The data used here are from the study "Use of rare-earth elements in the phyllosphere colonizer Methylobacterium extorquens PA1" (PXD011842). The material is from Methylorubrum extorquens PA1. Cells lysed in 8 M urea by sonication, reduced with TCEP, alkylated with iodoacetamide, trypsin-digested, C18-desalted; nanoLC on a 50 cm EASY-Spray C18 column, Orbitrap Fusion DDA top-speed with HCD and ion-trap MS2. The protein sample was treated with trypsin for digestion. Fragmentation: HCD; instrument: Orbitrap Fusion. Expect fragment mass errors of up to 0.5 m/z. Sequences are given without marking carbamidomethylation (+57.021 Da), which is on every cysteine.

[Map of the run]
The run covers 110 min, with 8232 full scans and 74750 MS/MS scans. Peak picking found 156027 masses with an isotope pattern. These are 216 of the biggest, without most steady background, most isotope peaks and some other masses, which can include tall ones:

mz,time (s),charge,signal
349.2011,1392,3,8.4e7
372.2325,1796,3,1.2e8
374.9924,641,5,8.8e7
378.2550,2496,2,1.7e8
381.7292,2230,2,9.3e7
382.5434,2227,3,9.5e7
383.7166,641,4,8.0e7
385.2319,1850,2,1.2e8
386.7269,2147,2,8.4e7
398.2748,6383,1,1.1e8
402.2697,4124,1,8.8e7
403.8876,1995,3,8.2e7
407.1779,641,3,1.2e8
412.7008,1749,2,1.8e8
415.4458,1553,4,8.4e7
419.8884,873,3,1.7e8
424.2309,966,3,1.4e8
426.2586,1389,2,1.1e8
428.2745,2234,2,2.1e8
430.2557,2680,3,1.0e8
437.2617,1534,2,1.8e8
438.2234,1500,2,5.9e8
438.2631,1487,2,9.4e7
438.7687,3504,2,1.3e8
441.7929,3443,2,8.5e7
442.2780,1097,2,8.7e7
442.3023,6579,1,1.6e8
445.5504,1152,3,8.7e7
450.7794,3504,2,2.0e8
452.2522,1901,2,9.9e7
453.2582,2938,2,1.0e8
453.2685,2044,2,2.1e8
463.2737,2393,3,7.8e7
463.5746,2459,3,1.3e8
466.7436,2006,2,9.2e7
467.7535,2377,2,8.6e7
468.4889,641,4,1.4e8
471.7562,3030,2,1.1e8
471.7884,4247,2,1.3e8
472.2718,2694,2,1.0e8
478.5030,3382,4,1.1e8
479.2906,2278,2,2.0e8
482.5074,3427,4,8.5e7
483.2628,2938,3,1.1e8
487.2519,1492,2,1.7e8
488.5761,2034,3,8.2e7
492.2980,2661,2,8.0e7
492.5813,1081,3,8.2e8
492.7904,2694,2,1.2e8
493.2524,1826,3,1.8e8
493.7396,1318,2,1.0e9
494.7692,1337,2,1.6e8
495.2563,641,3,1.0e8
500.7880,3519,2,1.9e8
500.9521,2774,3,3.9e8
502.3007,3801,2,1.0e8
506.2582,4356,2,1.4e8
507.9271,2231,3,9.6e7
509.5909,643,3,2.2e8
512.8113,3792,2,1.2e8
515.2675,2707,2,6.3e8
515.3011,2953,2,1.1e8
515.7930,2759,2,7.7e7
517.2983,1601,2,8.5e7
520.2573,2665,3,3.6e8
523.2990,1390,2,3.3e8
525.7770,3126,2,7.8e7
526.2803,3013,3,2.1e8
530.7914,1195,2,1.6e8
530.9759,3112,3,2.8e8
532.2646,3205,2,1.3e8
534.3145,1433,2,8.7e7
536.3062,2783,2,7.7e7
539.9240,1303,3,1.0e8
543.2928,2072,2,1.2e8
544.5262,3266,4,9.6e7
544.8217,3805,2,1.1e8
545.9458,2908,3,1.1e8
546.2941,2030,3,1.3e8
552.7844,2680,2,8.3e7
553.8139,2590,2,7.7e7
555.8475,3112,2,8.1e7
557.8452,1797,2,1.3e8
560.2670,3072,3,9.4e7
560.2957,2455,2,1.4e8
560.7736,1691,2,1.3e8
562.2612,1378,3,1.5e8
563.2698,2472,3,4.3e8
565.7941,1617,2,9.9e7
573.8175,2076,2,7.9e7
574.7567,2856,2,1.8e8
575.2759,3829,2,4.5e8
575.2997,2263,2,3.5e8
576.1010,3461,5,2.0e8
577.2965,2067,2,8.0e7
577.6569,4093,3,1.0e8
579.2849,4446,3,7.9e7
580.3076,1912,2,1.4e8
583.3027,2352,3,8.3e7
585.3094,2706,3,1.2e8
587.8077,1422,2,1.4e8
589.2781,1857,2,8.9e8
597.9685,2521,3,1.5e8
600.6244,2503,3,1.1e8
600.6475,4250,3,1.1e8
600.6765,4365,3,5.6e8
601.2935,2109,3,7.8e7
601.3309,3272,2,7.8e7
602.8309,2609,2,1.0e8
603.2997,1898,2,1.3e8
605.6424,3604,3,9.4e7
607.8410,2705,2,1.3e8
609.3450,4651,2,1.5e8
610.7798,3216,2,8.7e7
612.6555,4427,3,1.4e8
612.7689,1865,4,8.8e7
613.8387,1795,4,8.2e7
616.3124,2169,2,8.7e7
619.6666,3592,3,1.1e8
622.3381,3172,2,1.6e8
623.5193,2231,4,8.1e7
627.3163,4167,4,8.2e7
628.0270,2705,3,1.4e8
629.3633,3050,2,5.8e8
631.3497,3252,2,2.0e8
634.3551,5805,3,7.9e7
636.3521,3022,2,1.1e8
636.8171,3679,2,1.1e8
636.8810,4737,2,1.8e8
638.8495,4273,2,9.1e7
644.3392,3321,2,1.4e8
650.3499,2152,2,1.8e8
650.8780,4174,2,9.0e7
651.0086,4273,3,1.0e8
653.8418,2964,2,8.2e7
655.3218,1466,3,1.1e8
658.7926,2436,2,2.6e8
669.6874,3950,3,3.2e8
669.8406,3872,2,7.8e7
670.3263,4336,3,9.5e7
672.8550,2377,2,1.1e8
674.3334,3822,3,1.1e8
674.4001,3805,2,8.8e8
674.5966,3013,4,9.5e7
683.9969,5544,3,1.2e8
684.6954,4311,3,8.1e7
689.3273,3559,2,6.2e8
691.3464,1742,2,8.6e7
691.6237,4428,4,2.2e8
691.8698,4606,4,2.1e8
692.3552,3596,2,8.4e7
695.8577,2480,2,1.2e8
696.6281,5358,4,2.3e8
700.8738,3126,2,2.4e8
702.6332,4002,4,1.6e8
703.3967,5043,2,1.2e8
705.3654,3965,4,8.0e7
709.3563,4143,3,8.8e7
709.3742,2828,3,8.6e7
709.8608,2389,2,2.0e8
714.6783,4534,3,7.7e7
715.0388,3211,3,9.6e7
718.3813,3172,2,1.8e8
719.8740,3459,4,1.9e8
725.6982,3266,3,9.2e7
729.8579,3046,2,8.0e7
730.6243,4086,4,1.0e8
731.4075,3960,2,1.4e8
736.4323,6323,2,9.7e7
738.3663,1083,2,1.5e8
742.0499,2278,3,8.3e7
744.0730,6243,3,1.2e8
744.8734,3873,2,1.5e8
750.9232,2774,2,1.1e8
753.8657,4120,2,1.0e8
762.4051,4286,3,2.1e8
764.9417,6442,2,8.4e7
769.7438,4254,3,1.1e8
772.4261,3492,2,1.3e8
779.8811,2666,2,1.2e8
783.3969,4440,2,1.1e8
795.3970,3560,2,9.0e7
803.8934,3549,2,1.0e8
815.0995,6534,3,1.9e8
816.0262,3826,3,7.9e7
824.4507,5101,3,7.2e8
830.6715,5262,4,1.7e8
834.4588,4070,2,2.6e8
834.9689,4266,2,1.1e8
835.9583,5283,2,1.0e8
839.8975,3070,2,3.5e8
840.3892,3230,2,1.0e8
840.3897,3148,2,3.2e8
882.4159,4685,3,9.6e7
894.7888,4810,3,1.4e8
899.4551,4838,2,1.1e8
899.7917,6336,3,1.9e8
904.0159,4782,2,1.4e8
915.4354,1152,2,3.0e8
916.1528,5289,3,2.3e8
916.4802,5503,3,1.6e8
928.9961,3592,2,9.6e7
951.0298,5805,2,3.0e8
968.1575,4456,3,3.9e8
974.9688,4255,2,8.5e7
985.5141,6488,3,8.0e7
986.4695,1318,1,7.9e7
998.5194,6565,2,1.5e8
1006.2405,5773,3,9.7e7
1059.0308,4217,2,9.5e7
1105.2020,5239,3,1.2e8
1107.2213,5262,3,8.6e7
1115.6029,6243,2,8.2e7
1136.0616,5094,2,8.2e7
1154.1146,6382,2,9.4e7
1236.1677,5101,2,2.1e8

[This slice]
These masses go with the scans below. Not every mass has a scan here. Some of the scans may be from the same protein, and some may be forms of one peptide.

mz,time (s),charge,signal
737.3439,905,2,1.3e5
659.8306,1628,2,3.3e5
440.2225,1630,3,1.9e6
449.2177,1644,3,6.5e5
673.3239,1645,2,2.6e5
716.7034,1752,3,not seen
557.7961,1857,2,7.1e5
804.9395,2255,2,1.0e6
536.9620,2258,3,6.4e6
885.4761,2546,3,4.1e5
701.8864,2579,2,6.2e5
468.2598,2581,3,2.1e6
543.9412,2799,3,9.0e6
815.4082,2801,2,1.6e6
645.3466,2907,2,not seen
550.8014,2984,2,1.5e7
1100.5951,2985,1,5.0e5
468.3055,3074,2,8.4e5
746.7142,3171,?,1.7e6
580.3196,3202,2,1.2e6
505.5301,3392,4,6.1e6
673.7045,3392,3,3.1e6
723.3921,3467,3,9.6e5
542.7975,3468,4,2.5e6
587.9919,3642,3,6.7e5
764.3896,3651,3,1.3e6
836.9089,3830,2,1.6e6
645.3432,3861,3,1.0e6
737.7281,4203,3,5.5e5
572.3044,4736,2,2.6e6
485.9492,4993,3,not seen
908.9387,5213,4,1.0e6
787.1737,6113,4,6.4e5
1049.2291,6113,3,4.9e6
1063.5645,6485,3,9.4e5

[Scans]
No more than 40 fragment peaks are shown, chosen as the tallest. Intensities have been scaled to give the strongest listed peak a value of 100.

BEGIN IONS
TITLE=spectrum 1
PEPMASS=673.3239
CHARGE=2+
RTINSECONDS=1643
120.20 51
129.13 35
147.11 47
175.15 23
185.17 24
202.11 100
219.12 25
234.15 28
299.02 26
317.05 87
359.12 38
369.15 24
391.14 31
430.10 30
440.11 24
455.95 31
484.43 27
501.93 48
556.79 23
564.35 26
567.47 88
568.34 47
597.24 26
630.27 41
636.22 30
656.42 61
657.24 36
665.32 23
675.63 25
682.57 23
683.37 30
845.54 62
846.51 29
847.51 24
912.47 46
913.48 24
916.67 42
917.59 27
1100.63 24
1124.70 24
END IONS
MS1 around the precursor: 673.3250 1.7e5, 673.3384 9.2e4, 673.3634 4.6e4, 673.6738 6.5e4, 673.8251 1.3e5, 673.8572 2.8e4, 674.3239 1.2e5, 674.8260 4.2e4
Assignments:
b2	202.11
y5	567.47
b3	317.05
y7	845.54
y1	147.11
y8	916.67
y1-H2O	129.13
a6	636.22
b4	430.10
y7 13C	846.51
y2	234.15
y8 13C	917.59
b3-H2O	299.02
b2-NH3	185.17
y6	682.57
b10++	556.79
Proposed sequence: NSDLAYDPHVSK, 99%
From: Oxidoreductase, FAD-binding subunit putative molybdopterin oxidoreductase, xanthine dehydrogenase family (TK0001_2970, A0A2N9AQK4, Methylorubrum extorquens)

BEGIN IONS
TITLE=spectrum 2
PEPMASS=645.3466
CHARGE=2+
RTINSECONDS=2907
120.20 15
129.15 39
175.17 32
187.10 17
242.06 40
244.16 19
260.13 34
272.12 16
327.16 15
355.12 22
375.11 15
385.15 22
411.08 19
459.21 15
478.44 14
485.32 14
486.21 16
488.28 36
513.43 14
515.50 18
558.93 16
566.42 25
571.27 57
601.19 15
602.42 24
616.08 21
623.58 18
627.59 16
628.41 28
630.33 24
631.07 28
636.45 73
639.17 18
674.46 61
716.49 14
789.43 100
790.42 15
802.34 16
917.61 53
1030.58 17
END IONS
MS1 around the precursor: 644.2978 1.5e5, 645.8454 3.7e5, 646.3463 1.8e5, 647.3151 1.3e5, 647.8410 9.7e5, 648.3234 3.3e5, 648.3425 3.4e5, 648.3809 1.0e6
Assignments:
y6	789.43
precursor-H2O++	636.45
y5	674.46
y7	917.61
b3-H2O	242.06
y4	488.28
b3	260.13
y1	175.17
y9++	566.42
b4-H2O	355.12
y8	1030.58
b7	802.34
y3	375.11
y6 13C	790.42
y7++	459.21
Proposed sequence: TGTLKDWIAER, 99%
From: BolA-like protein (TK0001_2501, A0A2N9AP73, Methylorubrum extorquens)

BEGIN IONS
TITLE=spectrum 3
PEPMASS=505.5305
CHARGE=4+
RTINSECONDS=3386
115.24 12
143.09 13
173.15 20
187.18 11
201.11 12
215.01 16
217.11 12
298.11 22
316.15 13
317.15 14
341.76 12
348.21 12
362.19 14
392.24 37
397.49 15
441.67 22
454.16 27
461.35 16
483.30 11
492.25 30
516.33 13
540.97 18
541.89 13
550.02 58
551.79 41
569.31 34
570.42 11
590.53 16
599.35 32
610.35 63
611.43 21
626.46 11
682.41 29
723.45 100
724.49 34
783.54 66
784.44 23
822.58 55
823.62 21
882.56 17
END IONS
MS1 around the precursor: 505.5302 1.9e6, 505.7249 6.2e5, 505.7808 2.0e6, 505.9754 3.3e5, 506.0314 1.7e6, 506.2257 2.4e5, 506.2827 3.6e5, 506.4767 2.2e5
Assignments:
b7	723.45
y7 or b15++	783.54
b6	610.35
y10++	550.02
b8	822.58
y7++	392.24
b7 13C	724.49
y5	569.31
y11++	599.35
y9++	492.25
y6	682.41
y4	454.16
b8 13C	823.62
b6 13C	611.43
y10-H2O++	540.97
y8	882.56
b9++	461.35
y11-H2O++	590.53
b7++	362.19
y3	317.15
b2	143.09
y6++	341.76
y17+++	626.46
y9-H2O++	483.30
y5 13C	570.42
Proposed sequence: AAVRPDLVVDTVTLDHAAR, 99%
From: Urease accessory protein UreE (ureE, A0A1S1P7K5, Methylorubrum extorquens)

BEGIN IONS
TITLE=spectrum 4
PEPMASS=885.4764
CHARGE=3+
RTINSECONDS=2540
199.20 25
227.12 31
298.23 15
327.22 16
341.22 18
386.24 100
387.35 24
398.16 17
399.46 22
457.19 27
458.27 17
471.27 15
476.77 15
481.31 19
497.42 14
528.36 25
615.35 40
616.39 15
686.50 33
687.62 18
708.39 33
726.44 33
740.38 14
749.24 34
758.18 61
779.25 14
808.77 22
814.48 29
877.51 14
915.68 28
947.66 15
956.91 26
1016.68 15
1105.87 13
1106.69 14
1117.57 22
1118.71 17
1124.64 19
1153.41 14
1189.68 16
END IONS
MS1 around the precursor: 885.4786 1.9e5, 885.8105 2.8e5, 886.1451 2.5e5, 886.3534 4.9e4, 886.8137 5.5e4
Assignments: -
Proposed sequence: not identified

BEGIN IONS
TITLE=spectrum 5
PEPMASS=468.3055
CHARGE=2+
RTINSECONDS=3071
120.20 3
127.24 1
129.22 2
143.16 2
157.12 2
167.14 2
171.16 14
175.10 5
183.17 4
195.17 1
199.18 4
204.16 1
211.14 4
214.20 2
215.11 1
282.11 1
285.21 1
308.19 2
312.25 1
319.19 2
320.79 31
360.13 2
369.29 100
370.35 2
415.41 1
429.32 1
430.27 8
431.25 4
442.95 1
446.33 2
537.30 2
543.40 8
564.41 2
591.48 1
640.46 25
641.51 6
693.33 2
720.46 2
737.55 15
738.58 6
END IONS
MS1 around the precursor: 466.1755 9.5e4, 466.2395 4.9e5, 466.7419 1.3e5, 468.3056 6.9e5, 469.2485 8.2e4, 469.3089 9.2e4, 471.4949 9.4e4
Assignments:
y7++	369.29
y6++	320.79
y6	640.46
y7	737.55
a2	171.16
y5	543.40
y4	430.27
y6 13C	641.51
y7 13C	738.58
y1	175.10
b2	199.18
Proposed sequence: VVPPIAAIR, 90%
From: PepSY domain-containing protein (KEC54_08230, A0AAX3WLF5, Methylorubrum extorquens)

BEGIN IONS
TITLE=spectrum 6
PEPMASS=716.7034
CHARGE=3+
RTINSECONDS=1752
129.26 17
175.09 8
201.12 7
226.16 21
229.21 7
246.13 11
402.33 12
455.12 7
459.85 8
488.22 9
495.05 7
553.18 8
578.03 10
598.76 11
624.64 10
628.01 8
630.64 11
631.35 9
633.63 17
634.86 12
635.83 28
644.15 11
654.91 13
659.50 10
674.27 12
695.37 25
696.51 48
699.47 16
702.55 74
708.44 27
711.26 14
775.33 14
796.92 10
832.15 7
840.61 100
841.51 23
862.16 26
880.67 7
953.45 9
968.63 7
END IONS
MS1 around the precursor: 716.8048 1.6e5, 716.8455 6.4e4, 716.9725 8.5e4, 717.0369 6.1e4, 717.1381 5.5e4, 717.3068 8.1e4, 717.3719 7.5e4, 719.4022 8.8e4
Assignments: -
Proposed sequence: unidentified

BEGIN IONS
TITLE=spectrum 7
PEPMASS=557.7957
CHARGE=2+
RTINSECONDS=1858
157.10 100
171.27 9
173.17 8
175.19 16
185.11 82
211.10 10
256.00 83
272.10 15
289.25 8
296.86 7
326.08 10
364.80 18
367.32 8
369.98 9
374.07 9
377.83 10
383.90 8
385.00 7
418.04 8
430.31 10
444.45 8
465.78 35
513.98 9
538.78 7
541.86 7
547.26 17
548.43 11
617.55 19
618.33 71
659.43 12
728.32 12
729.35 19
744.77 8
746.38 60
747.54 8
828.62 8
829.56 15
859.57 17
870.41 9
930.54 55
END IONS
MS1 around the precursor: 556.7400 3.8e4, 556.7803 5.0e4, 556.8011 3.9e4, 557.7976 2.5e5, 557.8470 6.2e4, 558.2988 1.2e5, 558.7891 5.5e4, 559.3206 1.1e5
Assignments:
a2 or y1-H2O	157.10
b2	185.11
y5	618.33
y6	746.38
y8	930.54
y8++	465.78
y6-NH3	729.35
y6-H2O++	364.80
y7	859.57
y4	547.26
y1	175.19
y2-NH3	272.10
y6-H2O	728.32
y7++	430.31
y2	289.25
y6 13C	747.54
Proposed sequence: ALALQAEENR, 99%
From: CsbD family protein (BK022_12060, A0A1S1P5S2, Methylorubrum extorquens)

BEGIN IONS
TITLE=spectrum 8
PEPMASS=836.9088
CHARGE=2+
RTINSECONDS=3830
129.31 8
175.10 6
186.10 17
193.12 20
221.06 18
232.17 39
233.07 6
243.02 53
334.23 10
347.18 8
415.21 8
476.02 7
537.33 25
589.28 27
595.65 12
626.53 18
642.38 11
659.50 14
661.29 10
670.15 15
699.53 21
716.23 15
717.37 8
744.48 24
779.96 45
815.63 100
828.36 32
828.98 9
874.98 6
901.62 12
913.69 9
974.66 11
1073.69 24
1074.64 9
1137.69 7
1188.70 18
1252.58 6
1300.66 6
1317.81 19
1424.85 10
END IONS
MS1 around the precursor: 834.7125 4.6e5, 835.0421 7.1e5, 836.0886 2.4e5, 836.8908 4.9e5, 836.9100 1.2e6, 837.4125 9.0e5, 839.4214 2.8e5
Assignments:
b3	243.02
y15++	779.96
y2	232.17
precursor-H2O++	828.36
y5	589.28
y10++	537.33
y10	1073.69
y14++	744.48
y6-H2O	699.53
y12	1317.81
y11	1188.70
b2	186.10
y13++	716.23
y12++	659.50
y8	901.62
b14-NH3	1424.85
y10 13C	1074.64
y3	347.18
y4	476.02
y1	175.10
y12-NH3	1300.66
Proposed sequence: [Carbamyl]-AAGLEDGDALKLEDGR, 85% / anything else, 15%
From: Urease accessory protein UreE (ureE, A0A1S1P7K5, Methylorubrum extorquens)

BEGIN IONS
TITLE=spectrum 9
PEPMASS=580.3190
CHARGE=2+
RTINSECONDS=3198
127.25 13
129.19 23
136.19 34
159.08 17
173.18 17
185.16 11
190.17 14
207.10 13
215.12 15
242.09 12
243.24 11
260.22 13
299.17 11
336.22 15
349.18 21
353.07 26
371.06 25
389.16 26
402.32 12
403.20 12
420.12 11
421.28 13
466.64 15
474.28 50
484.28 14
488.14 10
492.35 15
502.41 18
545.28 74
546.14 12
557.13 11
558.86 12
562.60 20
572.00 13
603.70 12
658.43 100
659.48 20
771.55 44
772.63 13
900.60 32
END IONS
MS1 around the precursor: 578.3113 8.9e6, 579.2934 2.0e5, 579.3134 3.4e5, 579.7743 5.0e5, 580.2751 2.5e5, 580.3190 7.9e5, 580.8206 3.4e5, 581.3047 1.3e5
Assignments:
y6	658.43
y5	545.28
y4	474.28
y7	771.55
y8	900.60
b4	389.16
y6 13C	659.48
b5	502.41
b2	159.08
b5-H2O	484.28
y7 13C	772.63
b3	260.22
y5 13C	546.14
y3	403.20
b3-H2O	242.09
Proposed sequence: TGTEILAAVER, 99%
From: Ribonuclease D (rnd, A0A2N9AQ72, Methylorubrum extorquens)

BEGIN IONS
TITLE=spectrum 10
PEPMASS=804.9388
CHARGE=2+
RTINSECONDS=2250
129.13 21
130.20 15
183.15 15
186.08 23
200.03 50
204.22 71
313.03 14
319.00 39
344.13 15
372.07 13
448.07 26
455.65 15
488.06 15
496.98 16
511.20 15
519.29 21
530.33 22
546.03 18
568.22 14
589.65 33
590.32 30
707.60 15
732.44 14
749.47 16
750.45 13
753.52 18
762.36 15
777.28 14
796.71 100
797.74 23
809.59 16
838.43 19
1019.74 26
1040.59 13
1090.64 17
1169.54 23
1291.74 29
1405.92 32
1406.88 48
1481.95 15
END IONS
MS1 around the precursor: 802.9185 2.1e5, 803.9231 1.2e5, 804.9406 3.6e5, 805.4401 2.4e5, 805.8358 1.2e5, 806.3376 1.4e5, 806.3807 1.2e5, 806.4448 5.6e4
Assignments:
y2	204.22
y3	319.00
b12++	589.65
b14	1405.92
y6	590.32
b10	1019.74
y2-H2O	186.08
y1-H2O	129.13
y5	519.29
b11++	546.03
b11	1090.64
b8	809.59
Proposed sequence: LREPAGQGPIASIDGK, 90%
From: NADH-quinone oxidoreductase subunit D (nuoD, A9W1N0, Methylorubrum extorquens)

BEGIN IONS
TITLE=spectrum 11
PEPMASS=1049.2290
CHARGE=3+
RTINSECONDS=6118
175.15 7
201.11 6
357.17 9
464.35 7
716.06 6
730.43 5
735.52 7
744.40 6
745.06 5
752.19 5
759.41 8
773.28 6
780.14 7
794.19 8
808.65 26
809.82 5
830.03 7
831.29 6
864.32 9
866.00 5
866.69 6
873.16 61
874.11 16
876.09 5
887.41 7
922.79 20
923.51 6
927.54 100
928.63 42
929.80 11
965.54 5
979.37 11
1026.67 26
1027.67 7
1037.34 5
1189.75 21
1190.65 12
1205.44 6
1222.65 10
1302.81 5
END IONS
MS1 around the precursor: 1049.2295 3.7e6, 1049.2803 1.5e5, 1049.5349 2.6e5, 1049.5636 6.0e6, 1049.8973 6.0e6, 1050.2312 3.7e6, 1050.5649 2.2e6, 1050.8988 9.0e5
Assignments:
y9	927.54
b17++	873.16
y9 13C	928.63
b16++	808.65
y10	1026.67
y11	1189.75
b18++	922.79
y11 13C	1190.65
b19++ or y19++	979.37
b17-H2O++ or b17-NH3++	864.32
y7	759.41
y10 13C	1027.67
y1	175.15
y9++	464.35
y16++	830.03
b15++	773.28
b14++	744.40
y3++	201.11
y12	1302.81
Proposed sequence: LAWQLGGEHVPAEVGAEVLYVPASAAELIR, 90%
From: Urease accessory protein UreE (ureE, A0A1S1P7K5, Methylorubrum extorquens)

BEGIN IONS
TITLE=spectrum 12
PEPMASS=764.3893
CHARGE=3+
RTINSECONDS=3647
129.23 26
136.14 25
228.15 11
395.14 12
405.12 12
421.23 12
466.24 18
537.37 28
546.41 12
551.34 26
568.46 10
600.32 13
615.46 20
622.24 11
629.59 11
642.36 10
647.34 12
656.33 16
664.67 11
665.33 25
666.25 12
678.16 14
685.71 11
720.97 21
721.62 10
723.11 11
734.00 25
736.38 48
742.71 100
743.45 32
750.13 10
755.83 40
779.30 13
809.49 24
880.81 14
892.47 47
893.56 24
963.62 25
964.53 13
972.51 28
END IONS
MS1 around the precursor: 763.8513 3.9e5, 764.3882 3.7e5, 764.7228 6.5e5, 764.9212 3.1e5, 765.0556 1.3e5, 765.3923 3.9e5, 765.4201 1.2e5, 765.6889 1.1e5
Assignments:
y7	736.38
y9	892.47
b9	972.51
y5	537.37
b10++	551.34
y6	665.33
y10	963.62
Imm-Y	136.14
y9 13C	893.56
b8	809.49
b11++	615.46
y4	466.24
y10 13C	964.53
y6-H2O	647.34
y3	395.14
y6 13C	666.25
b2	228.15
Proposed sequence: ARPQVEGAYEQVAGVAQAAYGR, 99%
From: CsbD family protein (BK022_12060, A0A1S1P5S2, Methylorubrum extorquens)

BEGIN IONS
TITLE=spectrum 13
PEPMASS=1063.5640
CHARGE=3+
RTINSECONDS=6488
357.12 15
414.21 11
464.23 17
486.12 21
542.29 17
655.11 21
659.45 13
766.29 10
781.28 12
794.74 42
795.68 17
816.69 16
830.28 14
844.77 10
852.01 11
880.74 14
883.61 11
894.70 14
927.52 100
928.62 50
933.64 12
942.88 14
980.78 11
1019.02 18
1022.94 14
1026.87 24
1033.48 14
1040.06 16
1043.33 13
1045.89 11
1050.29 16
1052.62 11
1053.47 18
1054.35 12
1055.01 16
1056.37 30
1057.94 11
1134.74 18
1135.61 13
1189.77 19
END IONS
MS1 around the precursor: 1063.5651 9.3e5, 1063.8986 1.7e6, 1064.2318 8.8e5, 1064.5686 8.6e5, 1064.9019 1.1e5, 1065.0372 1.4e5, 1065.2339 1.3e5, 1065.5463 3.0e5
Assignments:
y9	927.52
y9 13C	928.62
b15++	794.74
y11	1189.77
b10	1134.74
b4	542.29
b17++	894.70
b10 13C	1135.61
b3	414.21
precursor-H2O+++	1057.94
b14++ or y14++	766.29
Proposed sequence: [Carbamyl]-LAWQLGGEHVPAEVGAEVLYVPASAAELIR, 40% / anything else, 60%
From: Urease accessory protein UreE (ureE, A0A1S1P7K5, Methylorubrum extorquens), if the peptide is right

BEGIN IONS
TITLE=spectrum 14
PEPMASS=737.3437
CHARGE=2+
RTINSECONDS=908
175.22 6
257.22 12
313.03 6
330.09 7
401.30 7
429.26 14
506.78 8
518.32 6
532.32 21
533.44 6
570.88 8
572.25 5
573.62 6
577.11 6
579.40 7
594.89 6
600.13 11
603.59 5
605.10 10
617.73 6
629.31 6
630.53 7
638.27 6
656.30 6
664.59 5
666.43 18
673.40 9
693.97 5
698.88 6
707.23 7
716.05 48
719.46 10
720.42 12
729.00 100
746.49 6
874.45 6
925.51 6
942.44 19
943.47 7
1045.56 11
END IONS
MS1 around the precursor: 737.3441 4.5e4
Assignments:
y4	532.32
b9	942.44
b4	429.26
b2	257.22
y9	1045.56
a4	401.30
b9 13C	943.47
y1	175.22
y7	874.45
y5-H2O	629.31
y4 13C	533.44
b9-NH3	925.51
Proposed sequence: [Carbamyl]-GRGDNGLNDQTQR, 35% / anything else, 65%
From: Anti-sigma factor (KEC54_16210, A0A2N9AQ40, Methylorubrum extorquens), if the peptide is right

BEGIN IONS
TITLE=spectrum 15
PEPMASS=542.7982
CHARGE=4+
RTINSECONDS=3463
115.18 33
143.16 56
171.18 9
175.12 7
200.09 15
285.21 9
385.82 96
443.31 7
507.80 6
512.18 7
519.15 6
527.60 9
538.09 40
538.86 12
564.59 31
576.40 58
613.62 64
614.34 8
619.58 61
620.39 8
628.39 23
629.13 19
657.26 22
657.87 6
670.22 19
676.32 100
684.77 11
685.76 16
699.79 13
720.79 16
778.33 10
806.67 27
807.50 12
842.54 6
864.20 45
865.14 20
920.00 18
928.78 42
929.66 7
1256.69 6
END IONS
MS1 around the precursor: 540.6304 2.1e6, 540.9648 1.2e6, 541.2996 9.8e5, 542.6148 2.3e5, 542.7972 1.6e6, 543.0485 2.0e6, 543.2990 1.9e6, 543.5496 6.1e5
Assignments:
y19+++	676.32
y7++	385.82
y17+++ or y11-H2O++	619.58
y16+++	576.40
b2	143.16
y16++	864.20
y17++	928.78
y15+++ or b16+++	538.09
a2	115.18
y10++	564.59
y15++ or b16++	806.67
y11++	628.39
y18+++	657.26
y19-H2O+++	670.22
y13++	720.79
b3	200.09
b14++ or y20+++	699.79
y12++	684.77
y14++	778.33
a4	285.21
b7	614.34
y8++	443.31
y1	175.12
b11-H2O++	512.18
y9++	507.80
y14+++	519.15
Proposed sequence: AAGLEDGDALKLEDGRLVAVR, 99%
From: Urease accessory protein UreE (ureE, A0A1S1P7K5, Methylorubrum extorquens)

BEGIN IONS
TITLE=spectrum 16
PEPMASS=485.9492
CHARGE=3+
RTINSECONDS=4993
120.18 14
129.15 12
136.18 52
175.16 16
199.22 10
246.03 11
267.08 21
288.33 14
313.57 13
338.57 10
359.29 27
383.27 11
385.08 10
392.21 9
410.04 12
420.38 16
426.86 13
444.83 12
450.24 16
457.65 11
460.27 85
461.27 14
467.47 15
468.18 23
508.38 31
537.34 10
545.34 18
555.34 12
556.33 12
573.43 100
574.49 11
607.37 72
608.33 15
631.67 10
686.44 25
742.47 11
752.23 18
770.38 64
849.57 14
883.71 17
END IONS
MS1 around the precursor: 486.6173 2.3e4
Assignments:
y5	573.43
y4	460.27
b6	607.37
b7	770.38
Imm-Y	136.18
b5	508.38
y3	359.29
y6	686.44
b2	267.08
b8	883.71
y1	175.16
b6 13C	608.33
y4 13C	461.27
y7	849.57
y2	288.33
y5-H2O	555.34
y5 13C	574.49
Proposed sequence: HEAGLVYLLTALR, 99%
From: PepSY domain-containing protein (KEC54_08230, A0AAX3WLF5, Methylorubrum extorquens)

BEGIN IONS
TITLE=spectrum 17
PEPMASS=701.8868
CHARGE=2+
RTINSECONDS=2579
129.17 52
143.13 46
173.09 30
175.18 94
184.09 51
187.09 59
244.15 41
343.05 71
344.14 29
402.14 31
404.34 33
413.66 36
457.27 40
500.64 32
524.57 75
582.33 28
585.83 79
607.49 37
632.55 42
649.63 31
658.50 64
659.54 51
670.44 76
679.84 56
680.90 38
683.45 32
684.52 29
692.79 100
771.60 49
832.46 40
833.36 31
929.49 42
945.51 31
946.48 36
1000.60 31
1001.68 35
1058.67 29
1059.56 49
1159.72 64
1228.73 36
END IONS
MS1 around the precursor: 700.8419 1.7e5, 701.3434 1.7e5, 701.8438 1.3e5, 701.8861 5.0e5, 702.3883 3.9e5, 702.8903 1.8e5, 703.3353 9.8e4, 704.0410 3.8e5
Compared with scan 9, the neutral mass is about 243.14 Da heavier. Recurring here: that scan's y6 and y7. Moved by the same mass: scan 9's b2 to 402.14 (b4 here), b4 to 632.55 (b6 here).
Assignments:
precursor-H2O++	692.79
y1	175.18
y6	658.50
y11	1159.72
y7	771.60
b6	632.55
b9	929.49
b2	244.15
b12	1228.73
y9	1001.68
b4	402.14
b10	1000.60
y10	1058.67
Proposed sequence: SRTGTEILAAVER, 99%
From: Ribonuclease D (rnd, A0A2N9AQ72, Methylorubrum extorquens)

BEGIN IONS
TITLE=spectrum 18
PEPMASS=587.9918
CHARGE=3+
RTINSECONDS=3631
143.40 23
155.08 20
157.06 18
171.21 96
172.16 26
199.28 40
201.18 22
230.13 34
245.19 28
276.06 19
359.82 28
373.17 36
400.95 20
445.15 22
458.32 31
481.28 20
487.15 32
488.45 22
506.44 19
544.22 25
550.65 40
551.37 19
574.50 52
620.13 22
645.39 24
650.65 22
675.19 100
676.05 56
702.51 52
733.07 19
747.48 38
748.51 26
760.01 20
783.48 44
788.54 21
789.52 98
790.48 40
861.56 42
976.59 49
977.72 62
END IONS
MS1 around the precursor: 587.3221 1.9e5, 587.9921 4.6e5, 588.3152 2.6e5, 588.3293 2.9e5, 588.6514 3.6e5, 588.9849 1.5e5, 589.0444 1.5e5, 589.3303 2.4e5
Assignments:
y8	789.52
y5	574.50
y7	702.51
y8 13C	790.48
b8	747.48
y4 or b10++	487.15
b5-H2O	458.32
y11++	544.22
y6	645.39
y1-H2O	157.06
Proposed sequence: AHPAVAEALLSGASAQLR, 90%
From: Oxidoreductase, FAD-binding subunit putative molybdopterin oxidoreductase, xanthine dehydrogenase family (TK0001_2970, A0A2N9AQK4, Methylorubrum extorquens)

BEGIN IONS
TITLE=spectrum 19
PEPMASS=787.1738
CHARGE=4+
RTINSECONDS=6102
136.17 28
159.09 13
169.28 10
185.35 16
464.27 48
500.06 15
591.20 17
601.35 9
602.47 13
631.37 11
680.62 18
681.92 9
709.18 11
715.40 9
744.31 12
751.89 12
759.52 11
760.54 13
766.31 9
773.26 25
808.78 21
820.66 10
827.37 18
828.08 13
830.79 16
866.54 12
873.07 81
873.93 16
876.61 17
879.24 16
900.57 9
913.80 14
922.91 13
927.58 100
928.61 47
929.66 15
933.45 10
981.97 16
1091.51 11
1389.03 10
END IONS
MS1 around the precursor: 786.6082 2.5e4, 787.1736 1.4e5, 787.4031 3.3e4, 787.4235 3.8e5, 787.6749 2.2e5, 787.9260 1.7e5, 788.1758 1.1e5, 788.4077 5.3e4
The same neutral mass as scan 11, at another charge and at about the same time. The peaks in common include that scan's b15++, b16++, b17++, b18++, y7, y9 and y9++.
Assignments:
y9	927.58
b17++	873.07
y9++	464.27
y9 13C	928.61
Imm-Y	136.17
b15++	773.26
b16++	808.78
y8	830.79
b2	185.35
b18-H2O++	913.80
Imm-W	159.09
b18++	922.91
b10	1091.51
y7	759.52
y5	601.35
y14++	766.31
Proposed sequence: LAWQLGGEHVPAEVGAEVLYVPASAAELIR, 90%
From: Urease accessory protein UreE (ureE, A0A1S1P7K5, Methylorubrum extorquens)

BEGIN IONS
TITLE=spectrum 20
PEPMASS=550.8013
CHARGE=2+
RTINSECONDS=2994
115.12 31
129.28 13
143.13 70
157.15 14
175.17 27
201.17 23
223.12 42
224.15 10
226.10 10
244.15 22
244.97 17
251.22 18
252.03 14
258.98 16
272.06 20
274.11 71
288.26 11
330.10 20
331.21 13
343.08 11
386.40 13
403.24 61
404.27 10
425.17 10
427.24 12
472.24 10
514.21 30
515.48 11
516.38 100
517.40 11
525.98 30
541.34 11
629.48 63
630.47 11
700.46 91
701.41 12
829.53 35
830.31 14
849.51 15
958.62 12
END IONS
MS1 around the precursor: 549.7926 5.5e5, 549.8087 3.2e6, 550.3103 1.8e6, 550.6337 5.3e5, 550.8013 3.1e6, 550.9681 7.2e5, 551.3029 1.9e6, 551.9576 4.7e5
Assignments:
y4	516.38
y6	700.46
y2	274.11
b2	143.13
y5	629.48
y3	403.24
y7	829.53
a2	115.12
y1	175.17
a3	244.15
b3	272.06
y1-H2O	157.15
y8	958.62
y6 13C	701.41
y5 13C	630.47
y4 13C	517.40
y9++	515.48
y3 13C	404.27
b5	472.24
Proposed sequence: AAEEALLEVR, 99%
From: Urease accessory protein UreE (ureE, A0A1S1P7K5, Methylorubrum extorquens)

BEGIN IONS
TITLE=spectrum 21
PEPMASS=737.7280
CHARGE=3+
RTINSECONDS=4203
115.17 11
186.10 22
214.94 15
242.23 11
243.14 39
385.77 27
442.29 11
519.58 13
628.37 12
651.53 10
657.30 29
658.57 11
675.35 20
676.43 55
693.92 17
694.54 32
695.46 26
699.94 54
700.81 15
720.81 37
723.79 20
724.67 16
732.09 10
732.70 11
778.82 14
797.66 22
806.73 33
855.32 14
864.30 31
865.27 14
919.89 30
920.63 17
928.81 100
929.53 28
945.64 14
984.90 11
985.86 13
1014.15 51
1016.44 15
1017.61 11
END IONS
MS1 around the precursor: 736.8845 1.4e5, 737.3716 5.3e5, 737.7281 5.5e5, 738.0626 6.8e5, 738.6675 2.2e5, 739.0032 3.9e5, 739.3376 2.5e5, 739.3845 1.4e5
Relative to scan 15, the neutral mass is about 43.00 Da heavier. Recurring here: that scan's y7++, y11++, y13++, y16++ and y17++. Shifted by that mass: scan 15's b2 to 186.10, b3 to 243.14, b7 to 657.30.
Assignments:
y17++	928.81
y20+++	699.94
b3	243.14
y13++	720.81
y15++	806.73
y16++	864.30
b7	657.30
y7++	385.77
y15-H2O++	797.66
b2	186.10
y11++	628.37
y18++	984.90
b1	115.17
precursor-H2O+++	732.09
Proposed sequence: [Carbamyl]-AAGLEDGDALKLEDGRLVAVR, 85% / anything else, 15%
From: Urease accessory protein UreE (ureE, A0A1S1P7K5, Methylorubrum extorquens)

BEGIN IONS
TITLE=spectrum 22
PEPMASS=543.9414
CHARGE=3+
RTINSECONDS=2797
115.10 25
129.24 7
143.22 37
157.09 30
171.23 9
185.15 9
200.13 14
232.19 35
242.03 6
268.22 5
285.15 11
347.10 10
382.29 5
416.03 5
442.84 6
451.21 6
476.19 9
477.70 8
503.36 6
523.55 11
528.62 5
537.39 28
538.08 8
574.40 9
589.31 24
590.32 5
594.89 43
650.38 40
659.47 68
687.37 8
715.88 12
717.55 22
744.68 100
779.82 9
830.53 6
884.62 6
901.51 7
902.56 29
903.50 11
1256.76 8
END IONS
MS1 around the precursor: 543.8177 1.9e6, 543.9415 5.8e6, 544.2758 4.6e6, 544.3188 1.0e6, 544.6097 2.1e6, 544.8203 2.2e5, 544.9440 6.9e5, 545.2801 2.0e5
Against scan 8, this peptide measures about 43.00 Da lighter. The peaks in common include that scan's y4, y5, y8, y10++, y12++, y13++, y14++ and y15++. Shifted by that mass: that scan's b2 to 143.22, b3 to 200.13.
Assignments:
y14++	744.68
y12++	659.47
y11++	594.89
y12-H2O++	650.38
b2	143.22
y2	232.19
y1-H2O or b4++	157.09
y10++	537.39
a2	115.10
y5	589.31
y6	717.55
b3	200.13
y13++	715.88
a4	285.15
y3	347.10
y15++	779.82
y4	476.19
precursor-H2O+++	538.08
y13+++	477.70
y8	901.51
y8++	451.21
y7	830.53
y5 13C	590.32
y7++	416.03
Proposed sequence: AAGLEDGDALKLEDGR, 99%
From: Urease accessory protein UreE (ureE, A0A1S1P7K5, Methylorubrum extorquens)

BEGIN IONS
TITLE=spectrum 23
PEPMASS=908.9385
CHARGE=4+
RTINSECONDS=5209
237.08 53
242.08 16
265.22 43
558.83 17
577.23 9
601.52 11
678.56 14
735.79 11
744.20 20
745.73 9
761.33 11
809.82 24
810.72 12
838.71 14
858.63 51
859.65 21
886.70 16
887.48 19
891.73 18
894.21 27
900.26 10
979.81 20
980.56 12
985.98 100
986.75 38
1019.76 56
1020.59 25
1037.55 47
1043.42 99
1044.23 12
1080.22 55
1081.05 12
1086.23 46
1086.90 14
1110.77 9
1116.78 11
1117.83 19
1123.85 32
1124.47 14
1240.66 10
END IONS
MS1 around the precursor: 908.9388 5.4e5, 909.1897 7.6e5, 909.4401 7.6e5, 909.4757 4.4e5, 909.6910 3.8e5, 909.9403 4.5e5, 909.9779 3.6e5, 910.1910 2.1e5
Assignments:
y24+++	985.98
y26+++	1043.42
y25+++	1019.76
a2	237.08
y14++	858.63
y27+++	1086.23
b2	265.22
y28+++	1123.85
y15++	894.21
y13++	809.82
y9++	558.83
y5	601.52
y9	1116.78
y6	761.33
b5	577.23
b28+++	1110.77
Proposed sequence: TYLQATPYFDRLDYVAPMNQEHAFCLAIER, 99%
From: NADH-quinone oxidoreductase subunit D (nuoD, A9W1N0, Methylorubrum extorquens)

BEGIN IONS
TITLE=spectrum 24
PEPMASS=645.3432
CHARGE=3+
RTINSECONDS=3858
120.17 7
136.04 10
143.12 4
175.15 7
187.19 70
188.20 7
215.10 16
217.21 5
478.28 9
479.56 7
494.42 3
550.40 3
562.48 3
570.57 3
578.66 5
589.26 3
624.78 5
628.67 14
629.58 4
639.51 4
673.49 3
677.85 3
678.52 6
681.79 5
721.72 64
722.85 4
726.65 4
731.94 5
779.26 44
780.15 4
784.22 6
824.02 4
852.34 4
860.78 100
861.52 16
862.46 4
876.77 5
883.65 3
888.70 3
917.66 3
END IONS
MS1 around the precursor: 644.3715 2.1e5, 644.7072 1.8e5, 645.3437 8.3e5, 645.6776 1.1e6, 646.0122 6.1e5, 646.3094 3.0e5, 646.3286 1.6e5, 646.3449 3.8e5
Assignments:
y14++	860.78
a2	187.19
y12++	721.72
y13++	779.26
b2	215.10
y10++	628.67
Imm-Y	136.04
y3	478.28
y1	175.15
Imm-F	120.17
precursor-H2O+++	639.51
y11++	677.85
Proposed sequence: TLYDSVVQQPIPDRFR, 99%
From: Anti-sigma factor (KEC54_16210, A0A2N9AQ40, Methylorubrum extorquens)

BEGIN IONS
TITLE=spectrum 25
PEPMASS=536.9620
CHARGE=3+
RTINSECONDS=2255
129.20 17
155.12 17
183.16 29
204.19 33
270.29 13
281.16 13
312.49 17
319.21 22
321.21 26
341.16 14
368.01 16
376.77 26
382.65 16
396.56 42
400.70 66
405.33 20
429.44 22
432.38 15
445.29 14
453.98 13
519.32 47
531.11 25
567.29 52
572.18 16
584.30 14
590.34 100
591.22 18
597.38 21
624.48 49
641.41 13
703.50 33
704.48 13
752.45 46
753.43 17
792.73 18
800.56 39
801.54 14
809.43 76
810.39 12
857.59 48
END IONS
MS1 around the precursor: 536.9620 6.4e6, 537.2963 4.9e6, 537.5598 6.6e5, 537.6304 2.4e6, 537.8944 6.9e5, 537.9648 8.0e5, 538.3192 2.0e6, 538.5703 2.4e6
Same neutral mass as scan 10, at another charge and at about the same time. The peaks in common include scan 10's b8, y2, y3, y5 and y6.
Assignments:
y6	590.34
b8	809.43
y8++	400.70
b5	567.29
b6	624.48
y9	857.59
y5	519.32
b7	752.45
y8	800.56
y7 or b14++	703.50
y2	204.19
b7++	376.77
precursor-H2O+++	531.11
y3	319.21
y9++	429.44
b8++	405.33
y6 13C	591.22
y1-H2O	129.20
b7 13C	753.43
y4	432.38
y8 13C	801.54
b9++	453.98
b2	270.29
b8 13C	810.39
Proposed sequence: LREPAGQGPIASIDGK, 99%
From: NADH-quinone oxidoreductase subunit D (nuoD, A9W1N0, Methylorubrum extorquens)

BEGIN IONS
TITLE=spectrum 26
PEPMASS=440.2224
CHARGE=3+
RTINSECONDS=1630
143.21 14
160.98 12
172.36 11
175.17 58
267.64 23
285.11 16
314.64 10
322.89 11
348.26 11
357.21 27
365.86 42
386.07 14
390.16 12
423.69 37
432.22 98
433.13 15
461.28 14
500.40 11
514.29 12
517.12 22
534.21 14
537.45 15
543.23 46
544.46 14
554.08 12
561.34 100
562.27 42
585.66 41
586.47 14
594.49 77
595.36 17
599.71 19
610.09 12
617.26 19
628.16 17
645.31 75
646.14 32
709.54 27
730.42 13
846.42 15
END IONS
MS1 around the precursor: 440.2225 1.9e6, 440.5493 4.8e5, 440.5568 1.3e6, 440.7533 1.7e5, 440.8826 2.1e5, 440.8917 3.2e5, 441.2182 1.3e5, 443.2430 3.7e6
Assignments:
y5	561.34
y4	432.22
y10++	594.49
b5	645.31
y1	175.17
y5 13C	562.27
b5 13C	646.14
y3-H2O	357.21
b4	517.12
y4 13C	433.13
y9++	537.45
Proposed sequence: MNRDQIEGSLR, 99%
From: CsbD family protein (BK022_12060, A0A1S1P5S2, Methylorubrum extorquens)

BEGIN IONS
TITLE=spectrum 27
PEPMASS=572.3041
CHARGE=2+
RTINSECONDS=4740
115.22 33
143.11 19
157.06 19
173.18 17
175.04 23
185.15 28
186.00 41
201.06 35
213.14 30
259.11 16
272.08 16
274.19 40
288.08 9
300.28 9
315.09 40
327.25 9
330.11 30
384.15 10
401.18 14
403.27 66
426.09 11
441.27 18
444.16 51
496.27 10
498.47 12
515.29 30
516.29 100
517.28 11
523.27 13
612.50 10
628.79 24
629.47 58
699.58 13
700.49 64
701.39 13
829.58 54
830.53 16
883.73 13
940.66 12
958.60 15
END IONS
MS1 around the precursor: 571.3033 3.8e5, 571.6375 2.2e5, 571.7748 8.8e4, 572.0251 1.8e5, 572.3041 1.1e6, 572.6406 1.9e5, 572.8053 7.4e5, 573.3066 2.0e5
Against scan 20, the neutral mass is about 43.01 Da heavier. Shared peaks include scan 20's y1, y2, y3, y4, y5, y6, y7 and y8. Shifted by that mass: scan 20's b2 to 186.00, b3 to 315.09, b5 to 515.29.
Assignments:
y4	516.29
y3	403.27
y6	700.49
y5	629.47
y7	829.58
b4	444.16
b2	186.00
y2	274.19
b3	315.09
b1	115.22
b5	515.29
y1	175.04
y1-H2O	157.06
y7 13C	830.53
y8	958.60
y6 13C	701.39
y4 13C	517.28
b4-H2O	426.09
y5-NH3	612.50
Proposed sequence: [Carbamyl]-AAEEALLEVR, 90%
From: Urease accessory protein UreE (ureE, A0A1S1P7K5, Methylorubrum extorquens)

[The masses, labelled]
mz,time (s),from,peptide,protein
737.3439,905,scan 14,[Carbamyl]-GRGDNGLNDQTQR (only a guess),"Anti-sigma factor (A0A2N9AQ40), if the peptide is right"
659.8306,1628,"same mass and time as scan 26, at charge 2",MNRDQIEGSLR,CsbD family protein (A0A1S1P5S2)
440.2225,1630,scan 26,MNRDQIEGSLR,CsbD family protein (A0A1S1P5S2)
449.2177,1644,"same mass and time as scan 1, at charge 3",NSDLAYDPHVSK,"Oxidoreductase, FAD-binding subunit putative molybdopterin oxidoreductase, xanthine dehydrogenase family (A0A2N9AQK4)"
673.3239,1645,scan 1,NSDLAYDPHVSK,"Oxidoreductase, FAD-binding subunit putative molybdopterin oxidoreductase, xanthine dehydrogenase family (A0A2N9AQK4)"
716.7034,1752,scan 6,unknown,-
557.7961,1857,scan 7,ALALQAEENR,CsbD family protein (A0A1S1P5S2)
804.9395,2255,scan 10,LREPAGQGPIASIDGK,nuoD
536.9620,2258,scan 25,LREPAGQGPIASIDGK,nuoD
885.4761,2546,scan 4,unknown,-
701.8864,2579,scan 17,SRTGTEILAAVER,rnd
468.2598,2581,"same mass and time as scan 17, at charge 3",SRTGTEILAAVER,rnd
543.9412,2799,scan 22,AAGLEDGDALKLEDGR,ureE
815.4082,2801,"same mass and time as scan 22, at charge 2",AAGLEDGDALKLEDGR,ureE
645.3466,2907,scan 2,TGTLKDWIAER,BolA-like protein (A0A2N9AP73)
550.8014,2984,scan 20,AAEEALLEVR,ureE
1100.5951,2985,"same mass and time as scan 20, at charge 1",AAEEALLEVR,ureE
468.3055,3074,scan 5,VVPPIAAIR,PepSY domain-containing protein (A0AAX3WLF5)
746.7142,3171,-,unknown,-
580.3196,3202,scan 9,TGTEILAAVER,rnd
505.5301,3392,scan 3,AAVRPDLVVDTVTLDHAAR,ureE
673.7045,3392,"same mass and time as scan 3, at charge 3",AAVRPDLVVDTVTLDHAAR,ureE
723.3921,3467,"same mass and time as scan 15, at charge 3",AAGLEDGDALKLEDGRLVAVR,ureE
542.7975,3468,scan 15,AAGLEDGDALKLEDGRLVAVR,ureE
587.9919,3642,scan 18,AHPAVAEALLSGASAQLR,"Oxidoreductase, FAD-binding subunit putative molybdopterin oxidoreductase, xanthine dehydrogenase family (A0A2N9AQK4)"
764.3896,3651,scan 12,ARPQVEGAYEQVAGVAQAAYGR,CsbD family protein (A0A1S1P5S2)
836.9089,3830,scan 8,[Carbamyl]-AAGLEDGDALKLEDGR,ureE
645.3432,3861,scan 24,TLYDSVVQQPIPDRFR,Anti-sigma factor (A0A2N9AQ40)
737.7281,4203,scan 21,[Carbamyl]-AAGLEDGDALKLEDGRLVAVR,ureE
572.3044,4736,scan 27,[Carbamyl]-AAEEALLEVR,ureE
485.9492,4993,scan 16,HEAGLVYLLTALR,PepSY domain-containing protein (A0AAX3WLF5)
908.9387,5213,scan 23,TYLQATPYFDRLDYVAPMNQEHAFCLAIER,nuoD
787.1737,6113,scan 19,LAWQLGGEHVPAEVGAEVLYVPASAAELIR,ureE
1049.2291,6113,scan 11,LAWQLGGEHVPAEVGAEVLYVPASAAELIR,ureE
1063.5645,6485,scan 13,[Carbamyl]-LAWQLGGEHVPAEVGAEVLYVPASAAELIR (only a guess),"ureE, if the peptide is right"

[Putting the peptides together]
- Scans 1 and 18: 2 peptides of Oxidoreductase, FAD-binding subunit putative molybdopterin oxidoreductase, xanthine dehydrogenase family (TK0001_2970, A0A2N9AQK4, Methylorubrum extorquens). These scans cover residues 75-104 of its 349 residues.
- Scans 3, 8, 11, 15, 19, 20, 21, 22 and 27: 5 peptides of Urease accessory protein UreE (ureE, A0A1S1P7K5, Methylorubrum extorquens). These scans cover residues 11-29, 51-81 and 91-120 of its 208 residues. Scan 13 may belong here too.
- Scans 5 and 16: 2 peptides of PepSY domain-containing protein (KEC54_08230, A0AAX3WLF5, Methylorubrum extorquens). These scans cover residues 119-127 and 146-158 of its 179 residues.
- Scans 7, 12 and 26: 3 peptides of CsbD family protein (BK022_12060, A0A1S1P5S2, Methylorubrum extorquens). These scans cover residues 1-11, 28-49 and 107-116 of its 138 residues.
- Scans 9 and 17: 2 peptides of Ribonuclease D (rnd, A0A2N9AQ72, Methylorubrum extorquens). These scans cover residues 270-282 of its 384 residues.
- Scans 10, 23 and 25: 2 peptides of NADH-quinone oxidoreductase subunit D (nuoD, A9W1N0, Methylorubrum extorquens). These scans cover residues 57-86 and 280-295 of its 396 residues.